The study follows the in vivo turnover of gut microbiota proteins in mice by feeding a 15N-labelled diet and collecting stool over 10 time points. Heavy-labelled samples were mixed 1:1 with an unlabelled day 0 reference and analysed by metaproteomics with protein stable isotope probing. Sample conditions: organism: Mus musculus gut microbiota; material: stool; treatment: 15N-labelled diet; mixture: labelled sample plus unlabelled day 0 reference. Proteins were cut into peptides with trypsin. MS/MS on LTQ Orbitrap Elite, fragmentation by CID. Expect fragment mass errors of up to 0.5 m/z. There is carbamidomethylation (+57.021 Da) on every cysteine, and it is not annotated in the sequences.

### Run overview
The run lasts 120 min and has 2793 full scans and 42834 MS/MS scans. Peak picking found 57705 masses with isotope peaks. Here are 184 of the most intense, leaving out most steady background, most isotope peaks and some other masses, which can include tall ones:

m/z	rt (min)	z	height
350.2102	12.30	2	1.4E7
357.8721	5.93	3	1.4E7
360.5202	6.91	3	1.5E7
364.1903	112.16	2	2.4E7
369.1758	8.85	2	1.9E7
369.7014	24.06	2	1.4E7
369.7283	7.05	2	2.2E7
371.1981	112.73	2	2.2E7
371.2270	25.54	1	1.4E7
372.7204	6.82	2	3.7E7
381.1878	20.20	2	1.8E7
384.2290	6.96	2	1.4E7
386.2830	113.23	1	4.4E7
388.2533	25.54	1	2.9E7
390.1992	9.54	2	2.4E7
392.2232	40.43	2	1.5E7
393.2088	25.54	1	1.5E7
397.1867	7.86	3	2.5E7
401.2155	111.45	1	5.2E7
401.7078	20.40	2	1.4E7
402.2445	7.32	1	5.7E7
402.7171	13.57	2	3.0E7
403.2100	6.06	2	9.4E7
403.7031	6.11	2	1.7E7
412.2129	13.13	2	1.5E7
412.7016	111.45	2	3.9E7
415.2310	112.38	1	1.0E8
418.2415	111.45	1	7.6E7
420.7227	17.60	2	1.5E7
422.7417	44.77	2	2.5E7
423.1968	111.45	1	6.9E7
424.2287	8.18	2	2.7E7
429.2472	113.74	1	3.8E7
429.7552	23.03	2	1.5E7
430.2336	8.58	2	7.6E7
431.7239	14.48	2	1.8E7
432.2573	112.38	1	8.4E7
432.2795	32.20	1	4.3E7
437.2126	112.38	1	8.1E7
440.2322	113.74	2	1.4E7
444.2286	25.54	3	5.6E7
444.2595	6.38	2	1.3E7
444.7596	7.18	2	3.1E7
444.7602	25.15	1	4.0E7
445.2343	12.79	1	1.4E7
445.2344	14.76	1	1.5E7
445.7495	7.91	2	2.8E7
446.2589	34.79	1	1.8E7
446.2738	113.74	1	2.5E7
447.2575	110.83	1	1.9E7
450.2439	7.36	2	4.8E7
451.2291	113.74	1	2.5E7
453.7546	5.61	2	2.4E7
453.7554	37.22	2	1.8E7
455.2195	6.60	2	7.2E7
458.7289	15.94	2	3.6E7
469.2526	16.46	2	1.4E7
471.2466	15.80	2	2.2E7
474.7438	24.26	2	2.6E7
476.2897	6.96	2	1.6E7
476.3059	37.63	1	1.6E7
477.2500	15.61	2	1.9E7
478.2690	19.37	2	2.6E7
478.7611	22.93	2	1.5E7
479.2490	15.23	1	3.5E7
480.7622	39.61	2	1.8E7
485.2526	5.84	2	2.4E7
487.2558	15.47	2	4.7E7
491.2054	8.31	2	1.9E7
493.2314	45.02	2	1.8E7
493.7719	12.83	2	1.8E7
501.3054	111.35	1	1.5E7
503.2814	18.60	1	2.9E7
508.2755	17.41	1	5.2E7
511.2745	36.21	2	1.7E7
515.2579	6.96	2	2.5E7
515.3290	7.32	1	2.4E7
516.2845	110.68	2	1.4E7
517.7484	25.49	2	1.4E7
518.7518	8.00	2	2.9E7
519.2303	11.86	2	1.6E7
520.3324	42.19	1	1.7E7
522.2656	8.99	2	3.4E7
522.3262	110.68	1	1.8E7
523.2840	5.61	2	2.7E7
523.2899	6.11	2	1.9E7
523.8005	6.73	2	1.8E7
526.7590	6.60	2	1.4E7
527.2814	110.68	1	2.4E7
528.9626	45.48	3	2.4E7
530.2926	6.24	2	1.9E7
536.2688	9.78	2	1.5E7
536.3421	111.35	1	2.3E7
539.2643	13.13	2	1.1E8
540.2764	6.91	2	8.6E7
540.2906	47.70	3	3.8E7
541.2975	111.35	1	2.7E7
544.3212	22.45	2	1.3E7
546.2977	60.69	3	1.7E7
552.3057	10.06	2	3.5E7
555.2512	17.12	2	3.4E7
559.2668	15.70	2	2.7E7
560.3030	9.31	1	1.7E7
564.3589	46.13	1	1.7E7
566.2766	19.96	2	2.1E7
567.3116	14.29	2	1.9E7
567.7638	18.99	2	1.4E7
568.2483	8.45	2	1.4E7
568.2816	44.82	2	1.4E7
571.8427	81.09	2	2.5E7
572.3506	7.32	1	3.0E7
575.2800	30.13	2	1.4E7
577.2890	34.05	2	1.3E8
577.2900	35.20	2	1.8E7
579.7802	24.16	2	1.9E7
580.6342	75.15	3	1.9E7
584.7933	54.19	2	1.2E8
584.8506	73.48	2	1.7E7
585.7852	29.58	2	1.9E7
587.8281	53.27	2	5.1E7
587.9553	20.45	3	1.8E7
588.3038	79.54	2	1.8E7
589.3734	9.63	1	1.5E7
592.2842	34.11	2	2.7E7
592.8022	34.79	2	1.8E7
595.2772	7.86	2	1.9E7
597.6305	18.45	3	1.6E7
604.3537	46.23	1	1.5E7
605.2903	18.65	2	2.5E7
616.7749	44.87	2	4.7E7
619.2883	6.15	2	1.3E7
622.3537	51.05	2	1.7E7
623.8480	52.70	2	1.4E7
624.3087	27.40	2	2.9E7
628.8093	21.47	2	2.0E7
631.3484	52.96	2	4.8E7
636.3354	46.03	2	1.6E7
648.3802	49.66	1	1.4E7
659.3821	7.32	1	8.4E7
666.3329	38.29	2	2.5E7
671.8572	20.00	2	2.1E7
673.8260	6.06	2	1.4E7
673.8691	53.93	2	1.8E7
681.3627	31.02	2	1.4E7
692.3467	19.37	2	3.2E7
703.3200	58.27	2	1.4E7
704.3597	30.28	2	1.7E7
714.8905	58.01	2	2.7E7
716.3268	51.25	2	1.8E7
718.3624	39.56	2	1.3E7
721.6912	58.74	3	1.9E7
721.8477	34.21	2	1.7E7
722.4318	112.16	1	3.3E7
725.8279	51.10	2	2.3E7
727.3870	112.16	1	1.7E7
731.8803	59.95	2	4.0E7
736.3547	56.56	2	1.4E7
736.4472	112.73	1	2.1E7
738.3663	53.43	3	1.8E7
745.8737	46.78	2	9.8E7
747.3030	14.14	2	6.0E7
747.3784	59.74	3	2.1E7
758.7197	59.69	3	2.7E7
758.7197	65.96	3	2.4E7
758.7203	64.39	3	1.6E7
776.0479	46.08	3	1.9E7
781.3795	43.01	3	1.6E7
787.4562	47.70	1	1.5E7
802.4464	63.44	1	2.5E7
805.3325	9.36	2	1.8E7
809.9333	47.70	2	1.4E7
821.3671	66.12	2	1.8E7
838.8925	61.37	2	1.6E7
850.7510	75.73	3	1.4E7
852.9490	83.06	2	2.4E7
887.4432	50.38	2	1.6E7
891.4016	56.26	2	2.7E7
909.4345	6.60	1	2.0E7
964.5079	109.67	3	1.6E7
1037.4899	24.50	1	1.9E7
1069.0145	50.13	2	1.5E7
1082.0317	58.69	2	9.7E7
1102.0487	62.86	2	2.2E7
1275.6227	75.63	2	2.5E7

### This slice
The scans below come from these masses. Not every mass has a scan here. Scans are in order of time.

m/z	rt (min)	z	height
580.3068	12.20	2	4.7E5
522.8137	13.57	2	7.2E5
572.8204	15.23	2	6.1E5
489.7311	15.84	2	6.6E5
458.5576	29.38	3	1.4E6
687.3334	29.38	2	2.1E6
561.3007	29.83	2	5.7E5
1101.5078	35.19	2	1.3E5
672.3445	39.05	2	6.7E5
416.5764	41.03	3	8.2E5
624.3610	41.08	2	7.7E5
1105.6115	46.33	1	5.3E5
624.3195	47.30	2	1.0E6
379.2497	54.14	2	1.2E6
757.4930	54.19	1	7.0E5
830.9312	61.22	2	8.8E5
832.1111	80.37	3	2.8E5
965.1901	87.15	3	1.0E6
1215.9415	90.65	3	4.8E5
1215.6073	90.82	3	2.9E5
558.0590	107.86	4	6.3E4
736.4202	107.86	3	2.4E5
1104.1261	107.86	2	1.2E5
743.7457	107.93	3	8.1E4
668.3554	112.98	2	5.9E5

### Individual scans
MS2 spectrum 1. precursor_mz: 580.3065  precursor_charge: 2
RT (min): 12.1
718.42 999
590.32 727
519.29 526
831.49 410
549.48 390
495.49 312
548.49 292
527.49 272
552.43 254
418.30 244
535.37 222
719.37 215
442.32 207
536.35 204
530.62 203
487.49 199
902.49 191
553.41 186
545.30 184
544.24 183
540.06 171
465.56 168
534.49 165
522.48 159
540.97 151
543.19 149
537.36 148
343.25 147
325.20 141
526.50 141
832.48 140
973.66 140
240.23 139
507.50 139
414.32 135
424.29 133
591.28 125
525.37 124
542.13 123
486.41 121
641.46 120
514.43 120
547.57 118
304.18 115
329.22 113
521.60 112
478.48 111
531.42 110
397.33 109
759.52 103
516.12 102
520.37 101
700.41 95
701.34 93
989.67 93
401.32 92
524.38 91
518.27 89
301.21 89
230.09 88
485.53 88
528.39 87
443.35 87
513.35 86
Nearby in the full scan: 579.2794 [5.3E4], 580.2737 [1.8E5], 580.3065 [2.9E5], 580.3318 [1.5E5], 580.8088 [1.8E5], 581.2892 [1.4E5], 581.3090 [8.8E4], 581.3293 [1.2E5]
Labelled peaks: nothing assigned
Assignment: no reliable match

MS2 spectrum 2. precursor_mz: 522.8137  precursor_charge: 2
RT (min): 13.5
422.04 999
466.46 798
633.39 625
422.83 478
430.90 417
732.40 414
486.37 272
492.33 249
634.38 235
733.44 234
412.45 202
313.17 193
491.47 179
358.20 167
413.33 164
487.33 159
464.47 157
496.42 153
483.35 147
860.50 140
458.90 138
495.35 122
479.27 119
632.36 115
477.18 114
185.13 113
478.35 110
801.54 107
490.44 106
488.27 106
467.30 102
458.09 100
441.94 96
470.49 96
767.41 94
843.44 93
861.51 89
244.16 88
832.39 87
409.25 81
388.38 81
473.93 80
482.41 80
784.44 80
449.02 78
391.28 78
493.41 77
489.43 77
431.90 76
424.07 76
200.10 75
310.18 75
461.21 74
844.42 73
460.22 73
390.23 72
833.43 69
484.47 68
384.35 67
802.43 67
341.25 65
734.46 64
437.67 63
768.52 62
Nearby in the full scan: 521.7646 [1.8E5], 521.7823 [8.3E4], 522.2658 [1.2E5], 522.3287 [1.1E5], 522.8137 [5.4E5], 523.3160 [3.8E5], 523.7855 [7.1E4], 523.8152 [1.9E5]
Labelled peaks: 466.46 = y8++, 633.39 = y5, 430.90 = y7++, 732.40 = y6, 486.37 = y4, 634.38 = y5 13C, 733.44 = y6 13C, 313.17 = b3, 358.20 = y3, 860.50 = y7, 185.13 = b2, 801.54 = b7, 843.44 = y7-NH3, 861.51 = y7 13C, 244.16 = y2, 784.44 = b7-NH3, 384.35 = a4, 802.43 = b7 13C, 341.25 = y3-NH3
Assignment: IAQVFKNPK
P(correct): 98%

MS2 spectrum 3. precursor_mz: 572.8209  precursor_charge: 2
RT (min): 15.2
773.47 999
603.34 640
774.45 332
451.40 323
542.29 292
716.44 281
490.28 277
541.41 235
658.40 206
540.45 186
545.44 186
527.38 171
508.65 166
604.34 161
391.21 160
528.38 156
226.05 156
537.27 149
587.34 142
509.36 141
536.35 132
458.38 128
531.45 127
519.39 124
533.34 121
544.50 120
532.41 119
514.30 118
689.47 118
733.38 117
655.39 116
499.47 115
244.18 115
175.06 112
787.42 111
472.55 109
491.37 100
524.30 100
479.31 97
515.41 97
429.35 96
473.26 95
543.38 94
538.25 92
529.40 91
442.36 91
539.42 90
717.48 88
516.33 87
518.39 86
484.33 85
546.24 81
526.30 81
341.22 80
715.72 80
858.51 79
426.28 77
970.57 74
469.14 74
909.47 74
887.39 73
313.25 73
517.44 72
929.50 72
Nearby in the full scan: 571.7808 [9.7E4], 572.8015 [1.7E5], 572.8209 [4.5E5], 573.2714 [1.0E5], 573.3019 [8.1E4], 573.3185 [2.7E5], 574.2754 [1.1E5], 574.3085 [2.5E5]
Labelled peaks: 773.47 = y7, 603.34 = y5, 774.45 = y7 13C, 451.40 = y8++, 542.29 = b6, 716.44 = y6, 490.28 = y4, 604.34 = y5 13C, 391.21 = y3, 226.05 = b3-H2O, 544.50 = y10++, 655.39 = b7, 244.18 = b3, 175.06 = y1, 491.37 = y4 13C, 524.30 = b6-H2O, 429.35 = b5, 473.26 = y4-NH3, 543.38 = b6 13C, 717.48 = y6 13C, 970.57 = b10
Assignment: GADKGILVTDR
P(correct): 99%

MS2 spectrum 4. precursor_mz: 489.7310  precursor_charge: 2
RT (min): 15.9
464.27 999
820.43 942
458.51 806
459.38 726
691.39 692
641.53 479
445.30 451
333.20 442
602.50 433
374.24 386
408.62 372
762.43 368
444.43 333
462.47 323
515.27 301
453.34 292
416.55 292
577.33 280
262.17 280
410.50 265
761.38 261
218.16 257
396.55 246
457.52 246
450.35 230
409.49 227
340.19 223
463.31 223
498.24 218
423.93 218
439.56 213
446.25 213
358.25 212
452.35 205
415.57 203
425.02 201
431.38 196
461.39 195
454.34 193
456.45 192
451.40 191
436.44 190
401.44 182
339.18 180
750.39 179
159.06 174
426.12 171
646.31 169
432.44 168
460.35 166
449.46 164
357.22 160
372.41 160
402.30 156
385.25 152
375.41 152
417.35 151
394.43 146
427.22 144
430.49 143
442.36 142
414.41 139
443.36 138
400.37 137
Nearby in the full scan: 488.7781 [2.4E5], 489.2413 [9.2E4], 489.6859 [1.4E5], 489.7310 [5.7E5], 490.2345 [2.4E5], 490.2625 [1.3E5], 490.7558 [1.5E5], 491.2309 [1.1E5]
Labelled peaks: 464.27 = y4, 691.39 = y6, 333.20 = y3, 762.43 = y7, 515.27 = b5, 577.33 = y5, 761.38 = b7, 218.16 = y2, 498.24 = b5-NH3, 646.31 = b6
Assignment: N[Deamidated]TANIMDAK
P(correct): 98%

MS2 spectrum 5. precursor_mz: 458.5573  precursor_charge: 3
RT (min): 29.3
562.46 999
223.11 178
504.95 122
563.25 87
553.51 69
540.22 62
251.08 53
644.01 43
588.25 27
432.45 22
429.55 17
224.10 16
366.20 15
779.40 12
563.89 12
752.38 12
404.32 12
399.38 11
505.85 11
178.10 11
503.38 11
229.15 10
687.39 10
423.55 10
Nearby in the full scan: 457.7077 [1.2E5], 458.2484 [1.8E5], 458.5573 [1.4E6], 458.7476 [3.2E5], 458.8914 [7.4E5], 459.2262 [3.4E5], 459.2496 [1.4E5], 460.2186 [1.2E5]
Labelled peaks: 562.46 = y9++, 223.11 = a2, 504.95 = y8++, 553.51 = y9-H2O++, 251.08 = b2, 644.01 = y10++
Assignment: SYDTKFEEINK
P(correct): 99%

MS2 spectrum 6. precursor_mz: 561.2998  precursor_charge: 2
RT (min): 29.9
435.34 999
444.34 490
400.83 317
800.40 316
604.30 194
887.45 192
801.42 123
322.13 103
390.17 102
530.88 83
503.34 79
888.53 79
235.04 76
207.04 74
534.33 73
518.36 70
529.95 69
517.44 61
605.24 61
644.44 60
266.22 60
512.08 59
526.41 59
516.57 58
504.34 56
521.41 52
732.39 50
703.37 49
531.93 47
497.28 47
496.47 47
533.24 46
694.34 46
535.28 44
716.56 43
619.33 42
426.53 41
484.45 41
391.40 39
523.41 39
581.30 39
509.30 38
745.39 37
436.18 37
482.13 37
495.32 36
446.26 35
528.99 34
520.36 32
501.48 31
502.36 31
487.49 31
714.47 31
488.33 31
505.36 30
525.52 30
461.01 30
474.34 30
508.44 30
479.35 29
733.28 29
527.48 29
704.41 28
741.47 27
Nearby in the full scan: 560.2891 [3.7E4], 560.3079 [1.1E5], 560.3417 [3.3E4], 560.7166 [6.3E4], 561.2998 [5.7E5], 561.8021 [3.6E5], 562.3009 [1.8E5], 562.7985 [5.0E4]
Labelled peaks: 435.34 = y8-H2O++, 444.34 = y8++, 400.83 = y7++, 800.40 = y7, 604.30 = y5, 887.45 = y8, 801.42 = y7 13C, 322.13 = b3, 390.17 = y3, 503.34 = y4, 888.53 = y8 13C, 235.04 = b2, 207.04 = a2, 518.36 = b5, 605.24 = y5 13C, 732.39 = b7, 703.37 = y6, 619.33 = b6, 733.28 = b7 13C
Assignment: AYSPVTITNR
P(correct): 99%

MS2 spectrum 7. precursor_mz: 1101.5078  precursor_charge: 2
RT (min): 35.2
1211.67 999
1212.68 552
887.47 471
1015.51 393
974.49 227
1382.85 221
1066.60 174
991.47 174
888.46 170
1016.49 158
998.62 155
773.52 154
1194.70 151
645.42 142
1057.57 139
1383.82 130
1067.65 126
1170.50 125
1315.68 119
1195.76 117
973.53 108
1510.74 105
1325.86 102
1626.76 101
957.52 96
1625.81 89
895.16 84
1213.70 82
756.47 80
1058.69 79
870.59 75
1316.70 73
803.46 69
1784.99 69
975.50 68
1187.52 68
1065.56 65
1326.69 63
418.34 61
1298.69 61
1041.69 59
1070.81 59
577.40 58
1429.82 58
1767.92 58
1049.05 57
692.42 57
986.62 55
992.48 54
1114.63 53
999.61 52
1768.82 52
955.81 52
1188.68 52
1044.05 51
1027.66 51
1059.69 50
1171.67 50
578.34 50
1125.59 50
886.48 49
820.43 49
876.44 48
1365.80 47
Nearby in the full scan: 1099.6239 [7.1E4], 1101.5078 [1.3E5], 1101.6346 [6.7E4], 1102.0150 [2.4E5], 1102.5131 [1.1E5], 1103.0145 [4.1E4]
Labelled peaks: 1211.67 = y10, 1212.68 = y10 13C, 887.47 = y7, 1015.51 = y8, 974.49 = b9-NH3, 1382.85 = y12, 991.47 = b9, 888.46 = y7 13C, 1016.49 = y8 13C, 998.62 = y8-NH3, 773.52 = y6, 1194.70 = y10-NH3, 645.42 = y5, 1383.82 = y12 13C, 1170.50 = b11-NH3, 1315.68 = b12, 1195.76 = y10-NH3 13C, 973.53 = b9-H2O, 1510.74 = y13, 1325.86 = y11, 1626.76 = y14 13C, 1625.81 = y14, 895.16 = y15++, 756.47 = y6-NH3, 870.59 = y7-NH3, 1316.70 = b12 13C, 803.46 = b7-NH3, 1784.99 = b16, 975.50 = b9-NH3 13C, 1187.52 = b11, 1326.69 = y11 13C, 418.34 = y3, 1298.69 = b12-NH3, 577.40 = b5, 1429.82 = b13, 1767.92 = b16-NH3, 692.42 = b6, 992.48 = b9 13C, 1114.63 = y9, 999.61 = y8-NH3 13C, 1768.82 = b16-NH3 13C, 1188.68 = b11 13C, 1171.67 = b11-NH3 13C, 820.43 = b7, 1365.80 = y12-NH3
Assignment: VNAEYDQGNPVQNQNLNER
P(correct): 99%

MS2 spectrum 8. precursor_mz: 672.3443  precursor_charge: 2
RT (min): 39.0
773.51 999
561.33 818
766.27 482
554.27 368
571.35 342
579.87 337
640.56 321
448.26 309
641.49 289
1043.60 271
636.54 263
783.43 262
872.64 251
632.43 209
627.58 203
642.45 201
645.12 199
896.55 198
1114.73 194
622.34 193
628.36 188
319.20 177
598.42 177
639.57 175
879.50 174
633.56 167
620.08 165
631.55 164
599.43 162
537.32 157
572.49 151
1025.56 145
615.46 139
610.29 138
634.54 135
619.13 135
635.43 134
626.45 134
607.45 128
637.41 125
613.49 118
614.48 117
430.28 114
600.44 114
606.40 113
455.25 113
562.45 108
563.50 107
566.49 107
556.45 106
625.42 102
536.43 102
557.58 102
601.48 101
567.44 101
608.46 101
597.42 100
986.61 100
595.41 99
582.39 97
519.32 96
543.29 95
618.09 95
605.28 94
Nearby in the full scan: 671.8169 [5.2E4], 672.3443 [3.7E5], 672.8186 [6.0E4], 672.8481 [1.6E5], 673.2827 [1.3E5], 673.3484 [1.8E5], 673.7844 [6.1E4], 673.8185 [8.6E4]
Labelled peaks: 773.51 = y7, 561.33 = y5, 554.27 = b6-NH3, 571.35 = b6, 448.26 = y4, 1043.60 = y10, 783.43 = b8, 872.64 = y8, 896.55 = b9, 1114.73 = y11, 319.20 = y3, 879.50 = b9-NH3, 572.49 = b6 13C, 1025.56 = b10, 430.28 = y4-H2O, 455.25 = b5-NH3, 562.45 = y5 13C, 986.61 = y9, 543.29 = y5-H2O or a6
Assignment: DNAGNVLVIEN[Deamidated]GK
P(correct): 90%

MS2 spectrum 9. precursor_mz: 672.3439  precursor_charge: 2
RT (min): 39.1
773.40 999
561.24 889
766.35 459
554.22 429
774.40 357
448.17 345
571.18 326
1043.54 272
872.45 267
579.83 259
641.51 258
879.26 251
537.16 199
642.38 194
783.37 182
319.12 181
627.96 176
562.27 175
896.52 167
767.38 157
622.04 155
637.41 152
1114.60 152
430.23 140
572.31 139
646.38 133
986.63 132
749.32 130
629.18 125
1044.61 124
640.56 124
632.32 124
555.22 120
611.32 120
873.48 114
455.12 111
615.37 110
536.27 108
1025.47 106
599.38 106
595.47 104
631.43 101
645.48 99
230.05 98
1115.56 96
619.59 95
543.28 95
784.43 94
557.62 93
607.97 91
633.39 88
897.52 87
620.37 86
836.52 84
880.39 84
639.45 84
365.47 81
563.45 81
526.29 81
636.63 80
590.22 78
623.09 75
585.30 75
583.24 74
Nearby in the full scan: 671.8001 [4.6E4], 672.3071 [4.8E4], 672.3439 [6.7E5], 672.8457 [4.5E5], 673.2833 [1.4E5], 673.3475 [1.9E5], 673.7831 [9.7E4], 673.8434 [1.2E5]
The same precursor as scan 8 and at about the same time. Recurring here: scan 8's y3, y4, y5, y7, y8, y9, y10 and y11.
Labelled peaks: 773.40 = y7, 561.24 = y5, 766.35 = b8-NH3, 554.22 = b6-NH3, 774.40 = y7 13C, 448.17 = y4, 571.18 = b6, 1043.54 = y10, 872.45 = y8, 783.37 = b8, 319.12 = y3, 562.27 = y5 13C, 896.52 = b9, 767.38 = b8-NH3 13C, 1114.60 = y11, 572.31 = b6 13C, 986.63 = y9, 1044.61 = y10 13C, 555.22 = b6-NH3 13C, 873.48 = y8 13C, 455.12 = b5-NH3, 1025.47 = b10, 230.05 = b2, 1115.56 = y11 13C, 543.28 = y5-H2O, 784.43 = b8 13C, 897.52 = b9 13C
Assignment: DNAGNVLVIEN[Deamidated]GK
P(correct): 95%

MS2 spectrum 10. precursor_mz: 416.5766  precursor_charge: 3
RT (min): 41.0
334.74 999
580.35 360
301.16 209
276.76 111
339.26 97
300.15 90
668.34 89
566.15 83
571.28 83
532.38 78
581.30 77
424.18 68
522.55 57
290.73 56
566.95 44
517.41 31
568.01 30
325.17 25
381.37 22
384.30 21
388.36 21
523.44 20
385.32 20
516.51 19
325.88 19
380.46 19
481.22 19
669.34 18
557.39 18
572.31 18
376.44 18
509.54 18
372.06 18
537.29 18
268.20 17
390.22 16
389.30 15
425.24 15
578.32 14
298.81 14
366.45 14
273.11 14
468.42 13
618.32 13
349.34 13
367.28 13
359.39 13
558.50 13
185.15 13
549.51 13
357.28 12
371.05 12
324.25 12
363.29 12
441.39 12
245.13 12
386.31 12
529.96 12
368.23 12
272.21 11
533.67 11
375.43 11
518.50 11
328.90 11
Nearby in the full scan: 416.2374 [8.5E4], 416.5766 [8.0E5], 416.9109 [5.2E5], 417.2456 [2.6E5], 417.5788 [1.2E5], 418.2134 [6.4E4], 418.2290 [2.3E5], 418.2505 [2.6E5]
Labelled peaks: 334.74 = y6++, 580.35 = b6, 339.26 = b7++, 668.34 = y6, 571.28 = y5, 532.38 = y10++, 581.30 = b6 13C, 424.18 = y4, 290.73 = b6++, 384.30 = y7++, 669.34 = y6 13C, 572.31 = y5 13C, 425.24 = y4 13C
Assignment: LAKPAVPFGGKY
P(correct): 99%

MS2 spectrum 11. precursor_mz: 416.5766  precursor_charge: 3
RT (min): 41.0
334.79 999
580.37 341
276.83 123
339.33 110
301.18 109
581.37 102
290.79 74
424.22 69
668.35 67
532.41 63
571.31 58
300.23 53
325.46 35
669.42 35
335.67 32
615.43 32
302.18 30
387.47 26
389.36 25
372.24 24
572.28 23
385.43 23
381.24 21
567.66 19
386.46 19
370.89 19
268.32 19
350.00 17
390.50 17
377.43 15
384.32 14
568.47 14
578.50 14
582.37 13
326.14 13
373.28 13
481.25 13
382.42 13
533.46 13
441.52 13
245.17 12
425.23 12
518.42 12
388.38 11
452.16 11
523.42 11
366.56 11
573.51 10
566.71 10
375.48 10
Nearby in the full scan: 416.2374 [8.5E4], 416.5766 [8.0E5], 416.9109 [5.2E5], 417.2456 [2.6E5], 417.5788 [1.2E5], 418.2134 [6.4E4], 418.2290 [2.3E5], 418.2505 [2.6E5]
The same precursor as scan 10 and at about the same time. The peaks in common include that scan's b6, b6++, b7++, y4, y5, y6, y6++ and y10++.
Labelled peaks: 334.79 = y6++, 580.37 = b6, 339.33 = b7++, 581.37 = b6 13C, 290.79 = b6++, 424.22 = y4, 668.35 = y6, 532.41 = y10++, 571.31 = y5, 669.42 = y6 13C, 572.28 = y5 13C, 425.23 = y4 13C
Assignment: LAKPAVPFGGKY
P(correct): 99%

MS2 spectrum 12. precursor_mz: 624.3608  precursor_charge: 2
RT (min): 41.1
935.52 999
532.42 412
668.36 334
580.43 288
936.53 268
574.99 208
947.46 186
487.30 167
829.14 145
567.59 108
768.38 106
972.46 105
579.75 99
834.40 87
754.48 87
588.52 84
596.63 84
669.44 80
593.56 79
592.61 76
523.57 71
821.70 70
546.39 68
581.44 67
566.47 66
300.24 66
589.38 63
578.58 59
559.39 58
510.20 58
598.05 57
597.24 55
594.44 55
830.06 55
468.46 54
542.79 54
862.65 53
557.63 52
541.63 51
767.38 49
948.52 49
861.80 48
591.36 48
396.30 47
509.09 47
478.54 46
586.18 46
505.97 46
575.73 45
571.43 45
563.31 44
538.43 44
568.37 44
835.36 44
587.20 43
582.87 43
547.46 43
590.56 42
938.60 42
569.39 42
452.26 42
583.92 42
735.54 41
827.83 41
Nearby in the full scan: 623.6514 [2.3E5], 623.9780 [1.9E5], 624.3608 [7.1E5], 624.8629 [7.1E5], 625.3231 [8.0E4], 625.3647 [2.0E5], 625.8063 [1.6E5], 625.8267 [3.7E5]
The same neutral mass as scan 10, at another charge and at about the same time. Recurring here: scan 10's b6, y5, y6 and y10++.
Labelled peaks: 935.52 = y9, 532.42 = y10++, 668.36 = y6, 580.43 = b6, 936.53 = y9 13C, 669.44 = y6 13C, 581.44 = b6 13C, 767.38 = y7, 571.43 = y5, 563.31 = b6-NH3, 938.60 = b10
Assignment: LAKPAVPFGGKY
P(correct): 99%

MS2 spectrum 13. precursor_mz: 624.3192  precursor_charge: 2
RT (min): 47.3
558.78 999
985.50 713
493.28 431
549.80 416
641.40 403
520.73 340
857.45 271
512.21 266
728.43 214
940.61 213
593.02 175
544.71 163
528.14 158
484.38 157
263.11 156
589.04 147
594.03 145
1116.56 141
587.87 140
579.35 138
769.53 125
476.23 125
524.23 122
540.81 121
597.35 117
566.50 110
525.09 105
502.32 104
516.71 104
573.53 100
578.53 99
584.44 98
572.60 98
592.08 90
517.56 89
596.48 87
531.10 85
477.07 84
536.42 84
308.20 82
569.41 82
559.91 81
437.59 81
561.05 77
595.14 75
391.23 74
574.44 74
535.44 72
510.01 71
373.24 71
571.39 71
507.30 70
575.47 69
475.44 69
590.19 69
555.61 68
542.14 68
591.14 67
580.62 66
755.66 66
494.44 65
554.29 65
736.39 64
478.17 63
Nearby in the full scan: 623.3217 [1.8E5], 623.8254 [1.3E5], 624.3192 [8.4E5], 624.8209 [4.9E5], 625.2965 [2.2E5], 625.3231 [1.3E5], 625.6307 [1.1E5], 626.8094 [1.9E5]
Labelled peaks: 558.78 = b9++ or y9-H2O++, 985.50 = b8, 493.28 = b8++, 549.80 = b9-H2O++, 641.40 = b5, 857.45 = b7, 728.43 = b6, 263.11 = y2, 1116.56 = b9, 391.23 = y3, 373.24 = y3-H2O
Assignment: LREELSEQML
P(correct): 99%

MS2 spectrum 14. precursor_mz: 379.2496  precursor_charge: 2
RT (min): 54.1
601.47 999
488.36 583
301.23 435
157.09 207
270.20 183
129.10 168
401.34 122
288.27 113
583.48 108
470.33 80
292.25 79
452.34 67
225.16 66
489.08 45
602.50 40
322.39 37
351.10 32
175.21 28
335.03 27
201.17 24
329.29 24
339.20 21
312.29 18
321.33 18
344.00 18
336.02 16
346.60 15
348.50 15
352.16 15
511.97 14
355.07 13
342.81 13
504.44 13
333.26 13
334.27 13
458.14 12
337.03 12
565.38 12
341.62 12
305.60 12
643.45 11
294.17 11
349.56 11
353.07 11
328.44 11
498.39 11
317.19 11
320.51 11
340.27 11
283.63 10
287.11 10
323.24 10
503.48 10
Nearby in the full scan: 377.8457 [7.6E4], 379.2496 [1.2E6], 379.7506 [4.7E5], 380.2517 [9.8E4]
Labelled peaks: 601.47 = y5, 488.36 = y4, 301.23 = y5++, 157.09 = b2, 270.20 = b3, 129.10 = a2, 401.34 = y3, 288.27 = y2, 583.48 = b6 or y5-H2O, 470.33 = b5, 452.34 = b5-H2O, 602.50 = y5 13C, 175.21 = y1, 329.29 = a4, 339.20 = b4-H2O
Assignment: GVLSLLR
P(correct): 98%

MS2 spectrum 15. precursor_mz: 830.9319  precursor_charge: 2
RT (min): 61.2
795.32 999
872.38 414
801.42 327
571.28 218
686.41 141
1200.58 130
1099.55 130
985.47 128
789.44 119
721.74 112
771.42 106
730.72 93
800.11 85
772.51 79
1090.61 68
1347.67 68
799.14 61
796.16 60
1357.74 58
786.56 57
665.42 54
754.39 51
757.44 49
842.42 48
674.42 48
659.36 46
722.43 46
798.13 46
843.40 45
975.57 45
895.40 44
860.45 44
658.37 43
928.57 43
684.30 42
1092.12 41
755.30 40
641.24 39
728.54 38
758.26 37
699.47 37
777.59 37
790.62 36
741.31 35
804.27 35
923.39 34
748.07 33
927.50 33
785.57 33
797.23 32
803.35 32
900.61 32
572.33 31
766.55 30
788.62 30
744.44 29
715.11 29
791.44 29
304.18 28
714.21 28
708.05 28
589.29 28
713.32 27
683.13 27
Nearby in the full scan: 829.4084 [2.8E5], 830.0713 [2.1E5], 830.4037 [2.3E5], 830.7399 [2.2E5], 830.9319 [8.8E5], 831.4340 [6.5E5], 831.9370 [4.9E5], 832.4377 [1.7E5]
Labelled peaks: 872.38 = y8, 801.42 = y7, 571.28 = y5, 686.41 = y6, 1200.58 = y11, 1099.55 = y10, 985.47 = y9, 789.44 = b7, 771.42 = b7-H2O, 730.72 = y13++, 1090.61 = b10, 1347.67 = y12, 1357.74 = b13, 842.42 = b8-H2O, 674.42 = y12++, 659.36 = b6-NH3, 975.57 = b9, 860.45 = b8, 658.37 = b6-H2O, 790.62 = b7 13C, 572.33 = y5 13C, 304.18 = y2
Assignment: TVLFTNLAN[Deamidated]DPAVER
P(correct): 99%

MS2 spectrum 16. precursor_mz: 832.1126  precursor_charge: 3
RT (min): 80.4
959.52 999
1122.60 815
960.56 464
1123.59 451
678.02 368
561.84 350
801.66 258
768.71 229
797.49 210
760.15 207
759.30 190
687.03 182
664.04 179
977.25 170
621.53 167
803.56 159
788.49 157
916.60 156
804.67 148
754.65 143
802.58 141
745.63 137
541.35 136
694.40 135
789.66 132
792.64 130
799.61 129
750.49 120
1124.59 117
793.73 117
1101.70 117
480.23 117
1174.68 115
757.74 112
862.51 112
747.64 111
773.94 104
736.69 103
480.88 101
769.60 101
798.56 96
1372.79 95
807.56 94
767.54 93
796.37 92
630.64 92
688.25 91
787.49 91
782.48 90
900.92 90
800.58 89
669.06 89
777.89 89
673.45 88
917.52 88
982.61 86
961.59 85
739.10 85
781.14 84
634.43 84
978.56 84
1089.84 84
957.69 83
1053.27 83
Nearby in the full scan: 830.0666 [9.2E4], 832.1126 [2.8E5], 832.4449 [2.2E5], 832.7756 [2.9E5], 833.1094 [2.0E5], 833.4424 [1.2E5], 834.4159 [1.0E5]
Labelled peaks: 959.52 = y9, 1122.60 = y10, 960.56 = y9 13C, 1123.59 = y10 13C, 678.02 = b13-H2O++, 561.84 = y10++, 768.71 = b14++, 687.03 = b13++, 621.53 = b12-H2O++, 916.60 = b8, 541.35 = b5, 1101.70 = b10, 1174.68 = b22++ or y22-H2O++, 862.51 = y8, 1372.79 = b13, 630.64 = b12++, 669.06 = y12++, 917.52 = b8 13C, 634.43 = y6, 978.56 = b18-H2O++
Assignment: KLEGIDFLGQGTIYPDIIESGTK
P(correct): 90%

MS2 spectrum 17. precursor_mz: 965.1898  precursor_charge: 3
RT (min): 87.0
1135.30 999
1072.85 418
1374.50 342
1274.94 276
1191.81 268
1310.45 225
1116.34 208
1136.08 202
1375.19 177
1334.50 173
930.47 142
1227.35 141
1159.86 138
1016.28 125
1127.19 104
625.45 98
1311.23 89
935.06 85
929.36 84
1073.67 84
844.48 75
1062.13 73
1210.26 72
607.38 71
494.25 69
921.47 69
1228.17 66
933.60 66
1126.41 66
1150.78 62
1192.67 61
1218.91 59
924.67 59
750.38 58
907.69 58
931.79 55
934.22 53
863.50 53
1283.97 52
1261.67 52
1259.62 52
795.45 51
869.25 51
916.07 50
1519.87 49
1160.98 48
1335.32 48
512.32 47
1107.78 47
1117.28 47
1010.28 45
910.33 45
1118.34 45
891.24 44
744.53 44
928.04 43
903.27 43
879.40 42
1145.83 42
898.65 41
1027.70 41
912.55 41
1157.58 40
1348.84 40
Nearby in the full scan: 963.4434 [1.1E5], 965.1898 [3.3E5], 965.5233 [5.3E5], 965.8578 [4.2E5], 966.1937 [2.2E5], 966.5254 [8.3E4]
Labelled peaks: 1135.30 = y20++, 1072.85 = b19++, 1374.50 = b25++, 1274.94 = b23++, 1191.81 = y21++, 1310.45 = b24++, 1116.34 = b20++, 1334.50 = y24++, 1227.35 = y22++, 1159.86 = b21++, 1016.28 = b18++, 625.45 = b6, 1210.26 = b22++, 607.38 = b6-H2O, 494.25 = b5-H2O, 750.38 = y7, 863.50 = y8, 869.25 = b16++, 916.07 = y16++, 512.32 = b5, 1157.58 = y10
Assignment: LITLAIPVNKPGRFESFFLSSTEAQQ
P(correct): 99%

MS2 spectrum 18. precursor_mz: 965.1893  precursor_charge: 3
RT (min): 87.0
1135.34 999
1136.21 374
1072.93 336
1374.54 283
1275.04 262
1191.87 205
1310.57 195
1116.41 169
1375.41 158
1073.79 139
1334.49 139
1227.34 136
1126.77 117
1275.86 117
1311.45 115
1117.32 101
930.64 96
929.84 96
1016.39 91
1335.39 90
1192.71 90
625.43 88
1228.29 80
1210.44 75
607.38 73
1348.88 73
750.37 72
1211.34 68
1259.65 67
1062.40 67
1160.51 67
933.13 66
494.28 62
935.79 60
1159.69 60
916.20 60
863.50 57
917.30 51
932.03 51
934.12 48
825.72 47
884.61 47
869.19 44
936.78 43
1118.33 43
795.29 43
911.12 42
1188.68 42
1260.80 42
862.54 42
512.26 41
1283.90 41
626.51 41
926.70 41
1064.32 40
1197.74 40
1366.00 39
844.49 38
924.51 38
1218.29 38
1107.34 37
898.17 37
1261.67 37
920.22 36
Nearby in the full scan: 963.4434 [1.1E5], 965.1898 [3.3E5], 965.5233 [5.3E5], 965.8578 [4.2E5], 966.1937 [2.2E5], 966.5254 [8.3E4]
The same precursor as scan 17 and at about the same time. The peaks in common include scan 17's b24++, b25++, y7, y8, y20++, y21++, y22++ and y24++.
Labelled peaks: 1135.34 = y20++, 1072.93 = b19++, 1374.54 = b25++, 1191.87 = y21++, 1310.57 = b24++, 1116.41 = b20++, 1334.49 = y24++, 1227.34 = y22++, 1016.39 = b18++, 625.43 = b6, 607.38 = b6-H2O, 750.37 = y7, 494.28 = b5-H2O, 935.79 = b9, 1159.69 = b21++, 863.50 = y8, 825.72 = b15++, 869.19 = b16++, 936.78 = b9 13C, 512.26 = b5, 1283.90 = y23++, 626.51 = b6 13C
Assignment: LITLAIPVNKPGRFESFFLSSTEAQQ
P(correct): 99%

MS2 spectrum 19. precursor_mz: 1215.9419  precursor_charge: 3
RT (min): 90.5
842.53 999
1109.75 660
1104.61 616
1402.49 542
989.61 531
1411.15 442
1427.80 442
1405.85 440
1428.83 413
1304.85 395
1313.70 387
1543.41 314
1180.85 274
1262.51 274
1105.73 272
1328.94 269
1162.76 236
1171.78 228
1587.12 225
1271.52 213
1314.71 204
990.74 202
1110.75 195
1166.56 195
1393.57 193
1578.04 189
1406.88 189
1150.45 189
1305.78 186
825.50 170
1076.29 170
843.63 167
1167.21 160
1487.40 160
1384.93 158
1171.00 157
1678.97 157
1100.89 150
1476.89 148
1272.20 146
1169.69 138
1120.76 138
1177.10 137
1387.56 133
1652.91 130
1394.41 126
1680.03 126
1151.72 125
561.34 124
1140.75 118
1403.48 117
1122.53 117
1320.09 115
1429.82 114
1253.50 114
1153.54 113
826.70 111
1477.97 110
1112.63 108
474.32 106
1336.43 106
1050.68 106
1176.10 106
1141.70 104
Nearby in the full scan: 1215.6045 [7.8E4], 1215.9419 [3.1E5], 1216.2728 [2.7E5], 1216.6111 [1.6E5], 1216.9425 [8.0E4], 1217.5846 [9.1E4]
Labelled peaks: 842.53 = y7, 1109.75 = y21++, 1104.61 = y9, 1402.49 = b27++, 989.61 = y8, 1411.15 = y26++, 1427.80 = b13, 1405.85 = y12, 1428.83 = b13 13C, 1304.85 = y11 or y24++, 1313.70 = b12, 1105.73 = y9 13C, 1328.94 = b26++, 1271.52 = b25++, 1314.71 = b12 13C, 990.74 = y8 13C, 1166.56 = y22++, 1578.04 = y14 or b31-NH3++, 1406.88 = y12 13C, 825.50 = b8, 1076.29 = b21-H2O++, 843.63 = y7 13C, 1171.00 = b23++, 1678.97 = y15, 1476.89 = y13, 1120.76 = b22++, 1652.91 = b15, 1680.03 = y15 13C, 561.34 = y4, 826.70 = b8 13C, 1477.97 = y13 13C, 474.32 = y3
Assignment: HNIGQTSSPDIYNPQAGSVTTATSLDFPALSWLR picked at isotope +1
P(correct): 60%
Other candidates: HNIGQTSSPDIYN[Deamidated]PQAGSVTTATSLDFPALSWLR, 10%; HNIGQTSSPDIYNPQ[Deamidated]AGSVTTATSLDFPALSWLR, 5%; HN[Deamidated]IGQTSSPDIYNPQAGSVTTATSLDFPALSWLR, 5%

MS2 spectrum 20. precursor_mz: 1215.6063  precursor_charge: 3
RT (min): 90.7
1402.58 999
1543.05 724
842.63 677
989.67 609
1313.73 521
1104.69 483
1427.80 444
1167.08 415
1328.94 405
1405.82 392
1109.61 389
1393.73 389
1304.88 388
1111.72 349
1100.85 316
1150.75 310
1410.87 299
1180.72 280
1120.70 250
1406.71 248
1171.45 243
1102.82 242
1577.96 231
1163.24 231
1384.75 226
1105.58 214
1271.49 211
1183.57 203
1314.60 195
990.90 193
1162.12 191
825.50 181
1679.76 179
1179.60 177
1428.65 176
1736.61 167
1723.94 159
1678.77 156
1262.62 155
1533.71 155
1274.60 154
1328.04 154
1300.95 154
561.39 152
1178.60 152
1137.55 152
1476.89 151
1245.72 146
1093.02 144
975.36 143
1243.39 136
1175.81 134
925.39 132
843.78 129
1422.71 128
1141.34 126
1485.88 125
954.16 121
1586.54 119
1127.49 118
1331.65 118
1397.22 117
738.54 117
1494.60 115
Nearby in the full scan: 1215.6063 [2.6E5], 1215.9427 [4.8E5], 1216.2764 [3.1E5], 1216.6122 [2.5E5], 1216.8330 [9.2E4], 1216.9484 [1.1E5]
Labelled peaks: 1402.58 = b27++, 1543.05 = b30++, 842.63 = y7, 989.67 = y8, 1313.73 = b12, 1104.69 = y9, 1427.80 = b13, 1167.08 = y22++, 1328.94 = b26++, 1405.82 = y12, 1109.61 = y21++, 1304.88 = y11 or y24++, 1111.72 = b22-H2O++, 1100.85 = y21-H2O++, 1150.75 = b11, 1410.87 = y26++, 1120.70 = b22++, 1406.71 = y12 13C, 1171.45 = b23++, 1577.96 = y14, 1105.58 = y9 13C, 1271.49 = b25++, 1314.60 = b12 13C, 1162.12 = b23-H2O++, 825.50 = b8, 1679.76 = b32++, 1428.65 = b13 13C, 1723.94 = b16, 561.39 = y4, 1476.89 = y13, 843.78 = y7 13C, 1586.54 = b31++, 738.54 = b7
Assignment: HNIGQTSSPDIYNPQAGSVTTATSLDFPALSWLR
P(correct): 99%

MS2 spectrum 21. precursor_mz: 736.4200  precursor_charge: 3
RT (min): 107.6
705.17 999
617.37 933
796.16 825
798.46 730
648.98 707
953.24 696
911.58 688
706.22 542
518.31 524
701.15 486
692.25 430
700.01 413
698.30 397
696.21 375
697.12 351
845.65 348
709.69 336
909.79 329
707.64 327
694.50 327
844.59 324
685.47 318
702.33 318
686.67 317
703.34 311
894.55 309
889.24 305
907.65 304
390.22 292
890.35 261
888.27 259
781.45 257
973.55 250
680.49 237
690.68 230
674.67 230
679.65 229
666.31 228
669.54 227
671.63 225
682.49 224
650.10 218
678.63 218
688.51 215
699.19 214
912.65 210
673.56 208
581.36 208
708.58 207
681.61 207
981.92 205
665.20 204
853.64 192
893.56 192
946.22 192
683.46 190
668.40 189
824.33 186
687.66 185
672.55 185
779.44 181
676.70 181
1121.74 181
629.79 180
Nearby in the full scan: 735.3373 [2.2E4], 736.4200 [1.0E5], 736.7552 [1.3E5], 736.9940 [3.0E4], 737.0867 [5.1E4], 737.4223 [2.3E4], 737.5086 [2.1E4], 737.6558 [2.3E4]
Labelled peaks: 617.37 = y6, 796.16 = b14++, 798.46 = b7, 648.98 = y12++, 953.24 = b17++, 911.58 = b8, 518.31 = y5, 845.65 = b15++, 909.79 = b16++, 844.59 = y8, 685.47 = b6, 894.55 = b8-NH3, 390.22 = y4, 781.45 = b7-NH3, 973.55 = y9, 682.49 = b12++, 912.65 = b8 13C, 673.56 = b12-H2O++, 981.92 = b18++, 893.56 = b8-H2O, 668.40 = b6-NH3, 1121.74 = b10
Assignment: ISNIQEILPLLEQVVQSGAR
P(correct): 99%

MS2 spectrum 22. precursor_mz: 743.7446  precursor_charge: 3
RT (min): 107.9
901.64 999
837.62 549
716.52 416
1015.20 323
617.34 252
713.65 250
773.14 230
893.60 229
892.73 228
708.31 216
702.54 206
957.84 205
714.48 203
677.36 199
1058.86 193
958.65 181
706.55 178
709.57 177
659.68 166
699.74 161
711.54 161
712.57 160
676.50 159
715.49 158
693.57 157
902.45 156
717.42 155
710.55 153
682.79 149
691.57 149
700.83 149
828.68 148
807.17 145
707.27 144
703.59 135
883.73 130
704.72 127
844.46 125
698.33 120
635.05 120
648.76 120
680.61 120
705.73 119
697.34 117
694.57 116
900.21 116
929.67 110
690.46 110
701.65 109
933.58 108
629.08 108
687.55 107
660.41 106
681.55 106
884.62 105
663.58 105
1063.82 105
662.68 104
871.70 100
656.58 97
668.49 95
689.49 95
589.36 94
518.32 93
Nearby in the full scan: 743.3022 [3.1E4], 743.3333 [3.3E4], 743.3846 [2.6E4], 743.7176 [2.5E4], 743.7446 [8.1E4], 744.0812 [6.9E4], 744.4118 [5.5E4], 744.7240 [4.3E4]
Compared with scan 21, this peptide measures about 21.97 Da heavier. The peaks in common include scan 21's y5, y6 and y8. Shifted by that mass, divided by the ion's charge: that scan's b6 to 707.27, b8 to 933.58, b12++ to 693.57, b14++ to 807.17.
Labelled peaks: 901.64 = y16++, 837.62 = y15++, 716.52 = y7, 1015.20 = y18++, 617.34 = y6, 1058.86 = y19++, 693.57 = b12++, 717.42 = y7 13C, 807.17 = b14++, 707.27 = b6, 844.46 = y8, 933.58 = b8, 629.08 = b11++, 518.32 = y5
Assignment: ISNIQEILPLLEQVVQSGAR plus a sodium ion in place of a proton (+21.982 Da), site not determined
P(correct): 90%

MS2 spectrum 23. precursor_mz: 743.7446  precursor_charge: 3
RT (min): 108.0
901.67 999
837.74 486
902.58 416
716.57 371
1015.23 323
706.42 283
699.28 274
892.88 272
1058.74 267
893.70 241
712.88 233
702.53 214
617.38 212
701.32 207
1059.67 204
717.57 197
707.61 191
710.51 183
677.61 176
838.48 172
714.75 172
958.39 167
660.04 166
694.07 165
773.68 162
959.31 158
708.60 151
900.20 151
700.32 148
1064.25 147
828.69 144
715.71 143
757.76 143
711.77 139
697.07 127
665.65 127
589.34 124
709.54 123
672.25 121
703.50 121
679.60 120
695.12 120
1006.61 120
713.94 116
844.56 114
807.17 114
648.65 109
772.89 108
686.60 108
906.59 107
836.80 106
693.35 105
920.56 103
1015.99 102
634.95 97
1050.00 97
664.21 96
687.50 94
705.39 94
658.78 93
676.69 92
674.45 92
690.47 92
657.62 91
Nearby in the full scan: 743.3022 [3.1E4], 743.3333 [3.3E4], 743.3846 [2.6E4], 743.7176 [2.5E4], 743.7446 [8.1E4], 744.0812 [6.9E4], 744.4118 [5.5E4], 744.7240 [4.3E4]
Same precursor as scan 22 and at about the same time. Shared peaks include scan 22's b14++, y6, y7, y8, y15++, y16++, y18++ and y19++.
Labelled peaks: 901.67 = y16++, 837.74 = y15++, 716.57 = y7, 1015.23 = y18++, 1058.74 = y19++, 617.38 = y6, 717.57 = y7 13C, 958.39 = y17++, 757.76 = b13++, 844.56 = y8, 807.17 = b14++
Assignment: ISNIQEILPLLEQVVQSGAR with a sodium ion in place of a proton (+21.982 Da) (unlocalised)
P(correct): 90%

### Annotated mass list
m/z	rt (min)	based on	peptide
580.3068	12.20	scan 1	unknown
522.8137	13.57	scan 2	IAQVFKNPK
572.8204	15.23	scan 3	GADKGILVTDR
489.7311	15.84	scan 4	N[Deamidated]TANIMDAK
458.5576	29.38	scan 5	SYDTKFEEINK
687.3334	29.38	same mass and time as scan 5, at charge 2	SYDTKFEEINK
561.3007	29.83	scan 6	AYSPVTITNR
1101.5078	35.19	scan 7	VNAEYDQGNPVQNQNLNER
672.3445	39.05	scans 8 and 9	DNAGNVLVIEN[Deamidated]GK
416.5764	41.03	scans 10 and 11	LAKPAVPFGGKY
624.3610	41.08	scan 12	LAKPAVPFGGKY
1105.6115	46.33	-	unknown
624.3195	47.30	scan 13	LREELSEQML
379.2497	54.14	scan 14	GVLSLLR
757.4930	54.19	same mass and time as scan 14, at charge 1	GVLSLLR
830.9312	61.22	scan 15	TVLFTNLAN[Deamidated]DPAVER
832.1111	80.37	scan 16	KLEGIDFLGQGTIYPDIIESGTK
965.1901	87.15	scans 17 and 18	LITLAIPVNKPGRFESFFLSSTEAQQ
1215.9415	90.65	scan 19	HNIGQTSSPDIYNPQAGSVTTATSLDFPALSWLR picked at isotope +1 (uncertain)
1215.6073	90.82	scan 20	HNIGQTSSPDIYNPQAGSVTTATSLDFPALSWLR
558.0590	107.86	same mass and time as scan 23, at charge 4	ISNIQEILPLLEQVVQSGAR + a sodium ion in place of a proton (+21.982 Da) (site open)
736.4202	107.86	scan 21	ISNIQEILPLLEQVVQSGAR
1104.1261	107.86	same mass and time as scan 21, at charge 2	ISNIQEILPLLEQVVQSGAR
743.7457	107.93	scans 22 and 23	ISNIQEILPLLEQVVQSGAR plus a sodium ion in place of a proton (+21.982 Da), site not determined
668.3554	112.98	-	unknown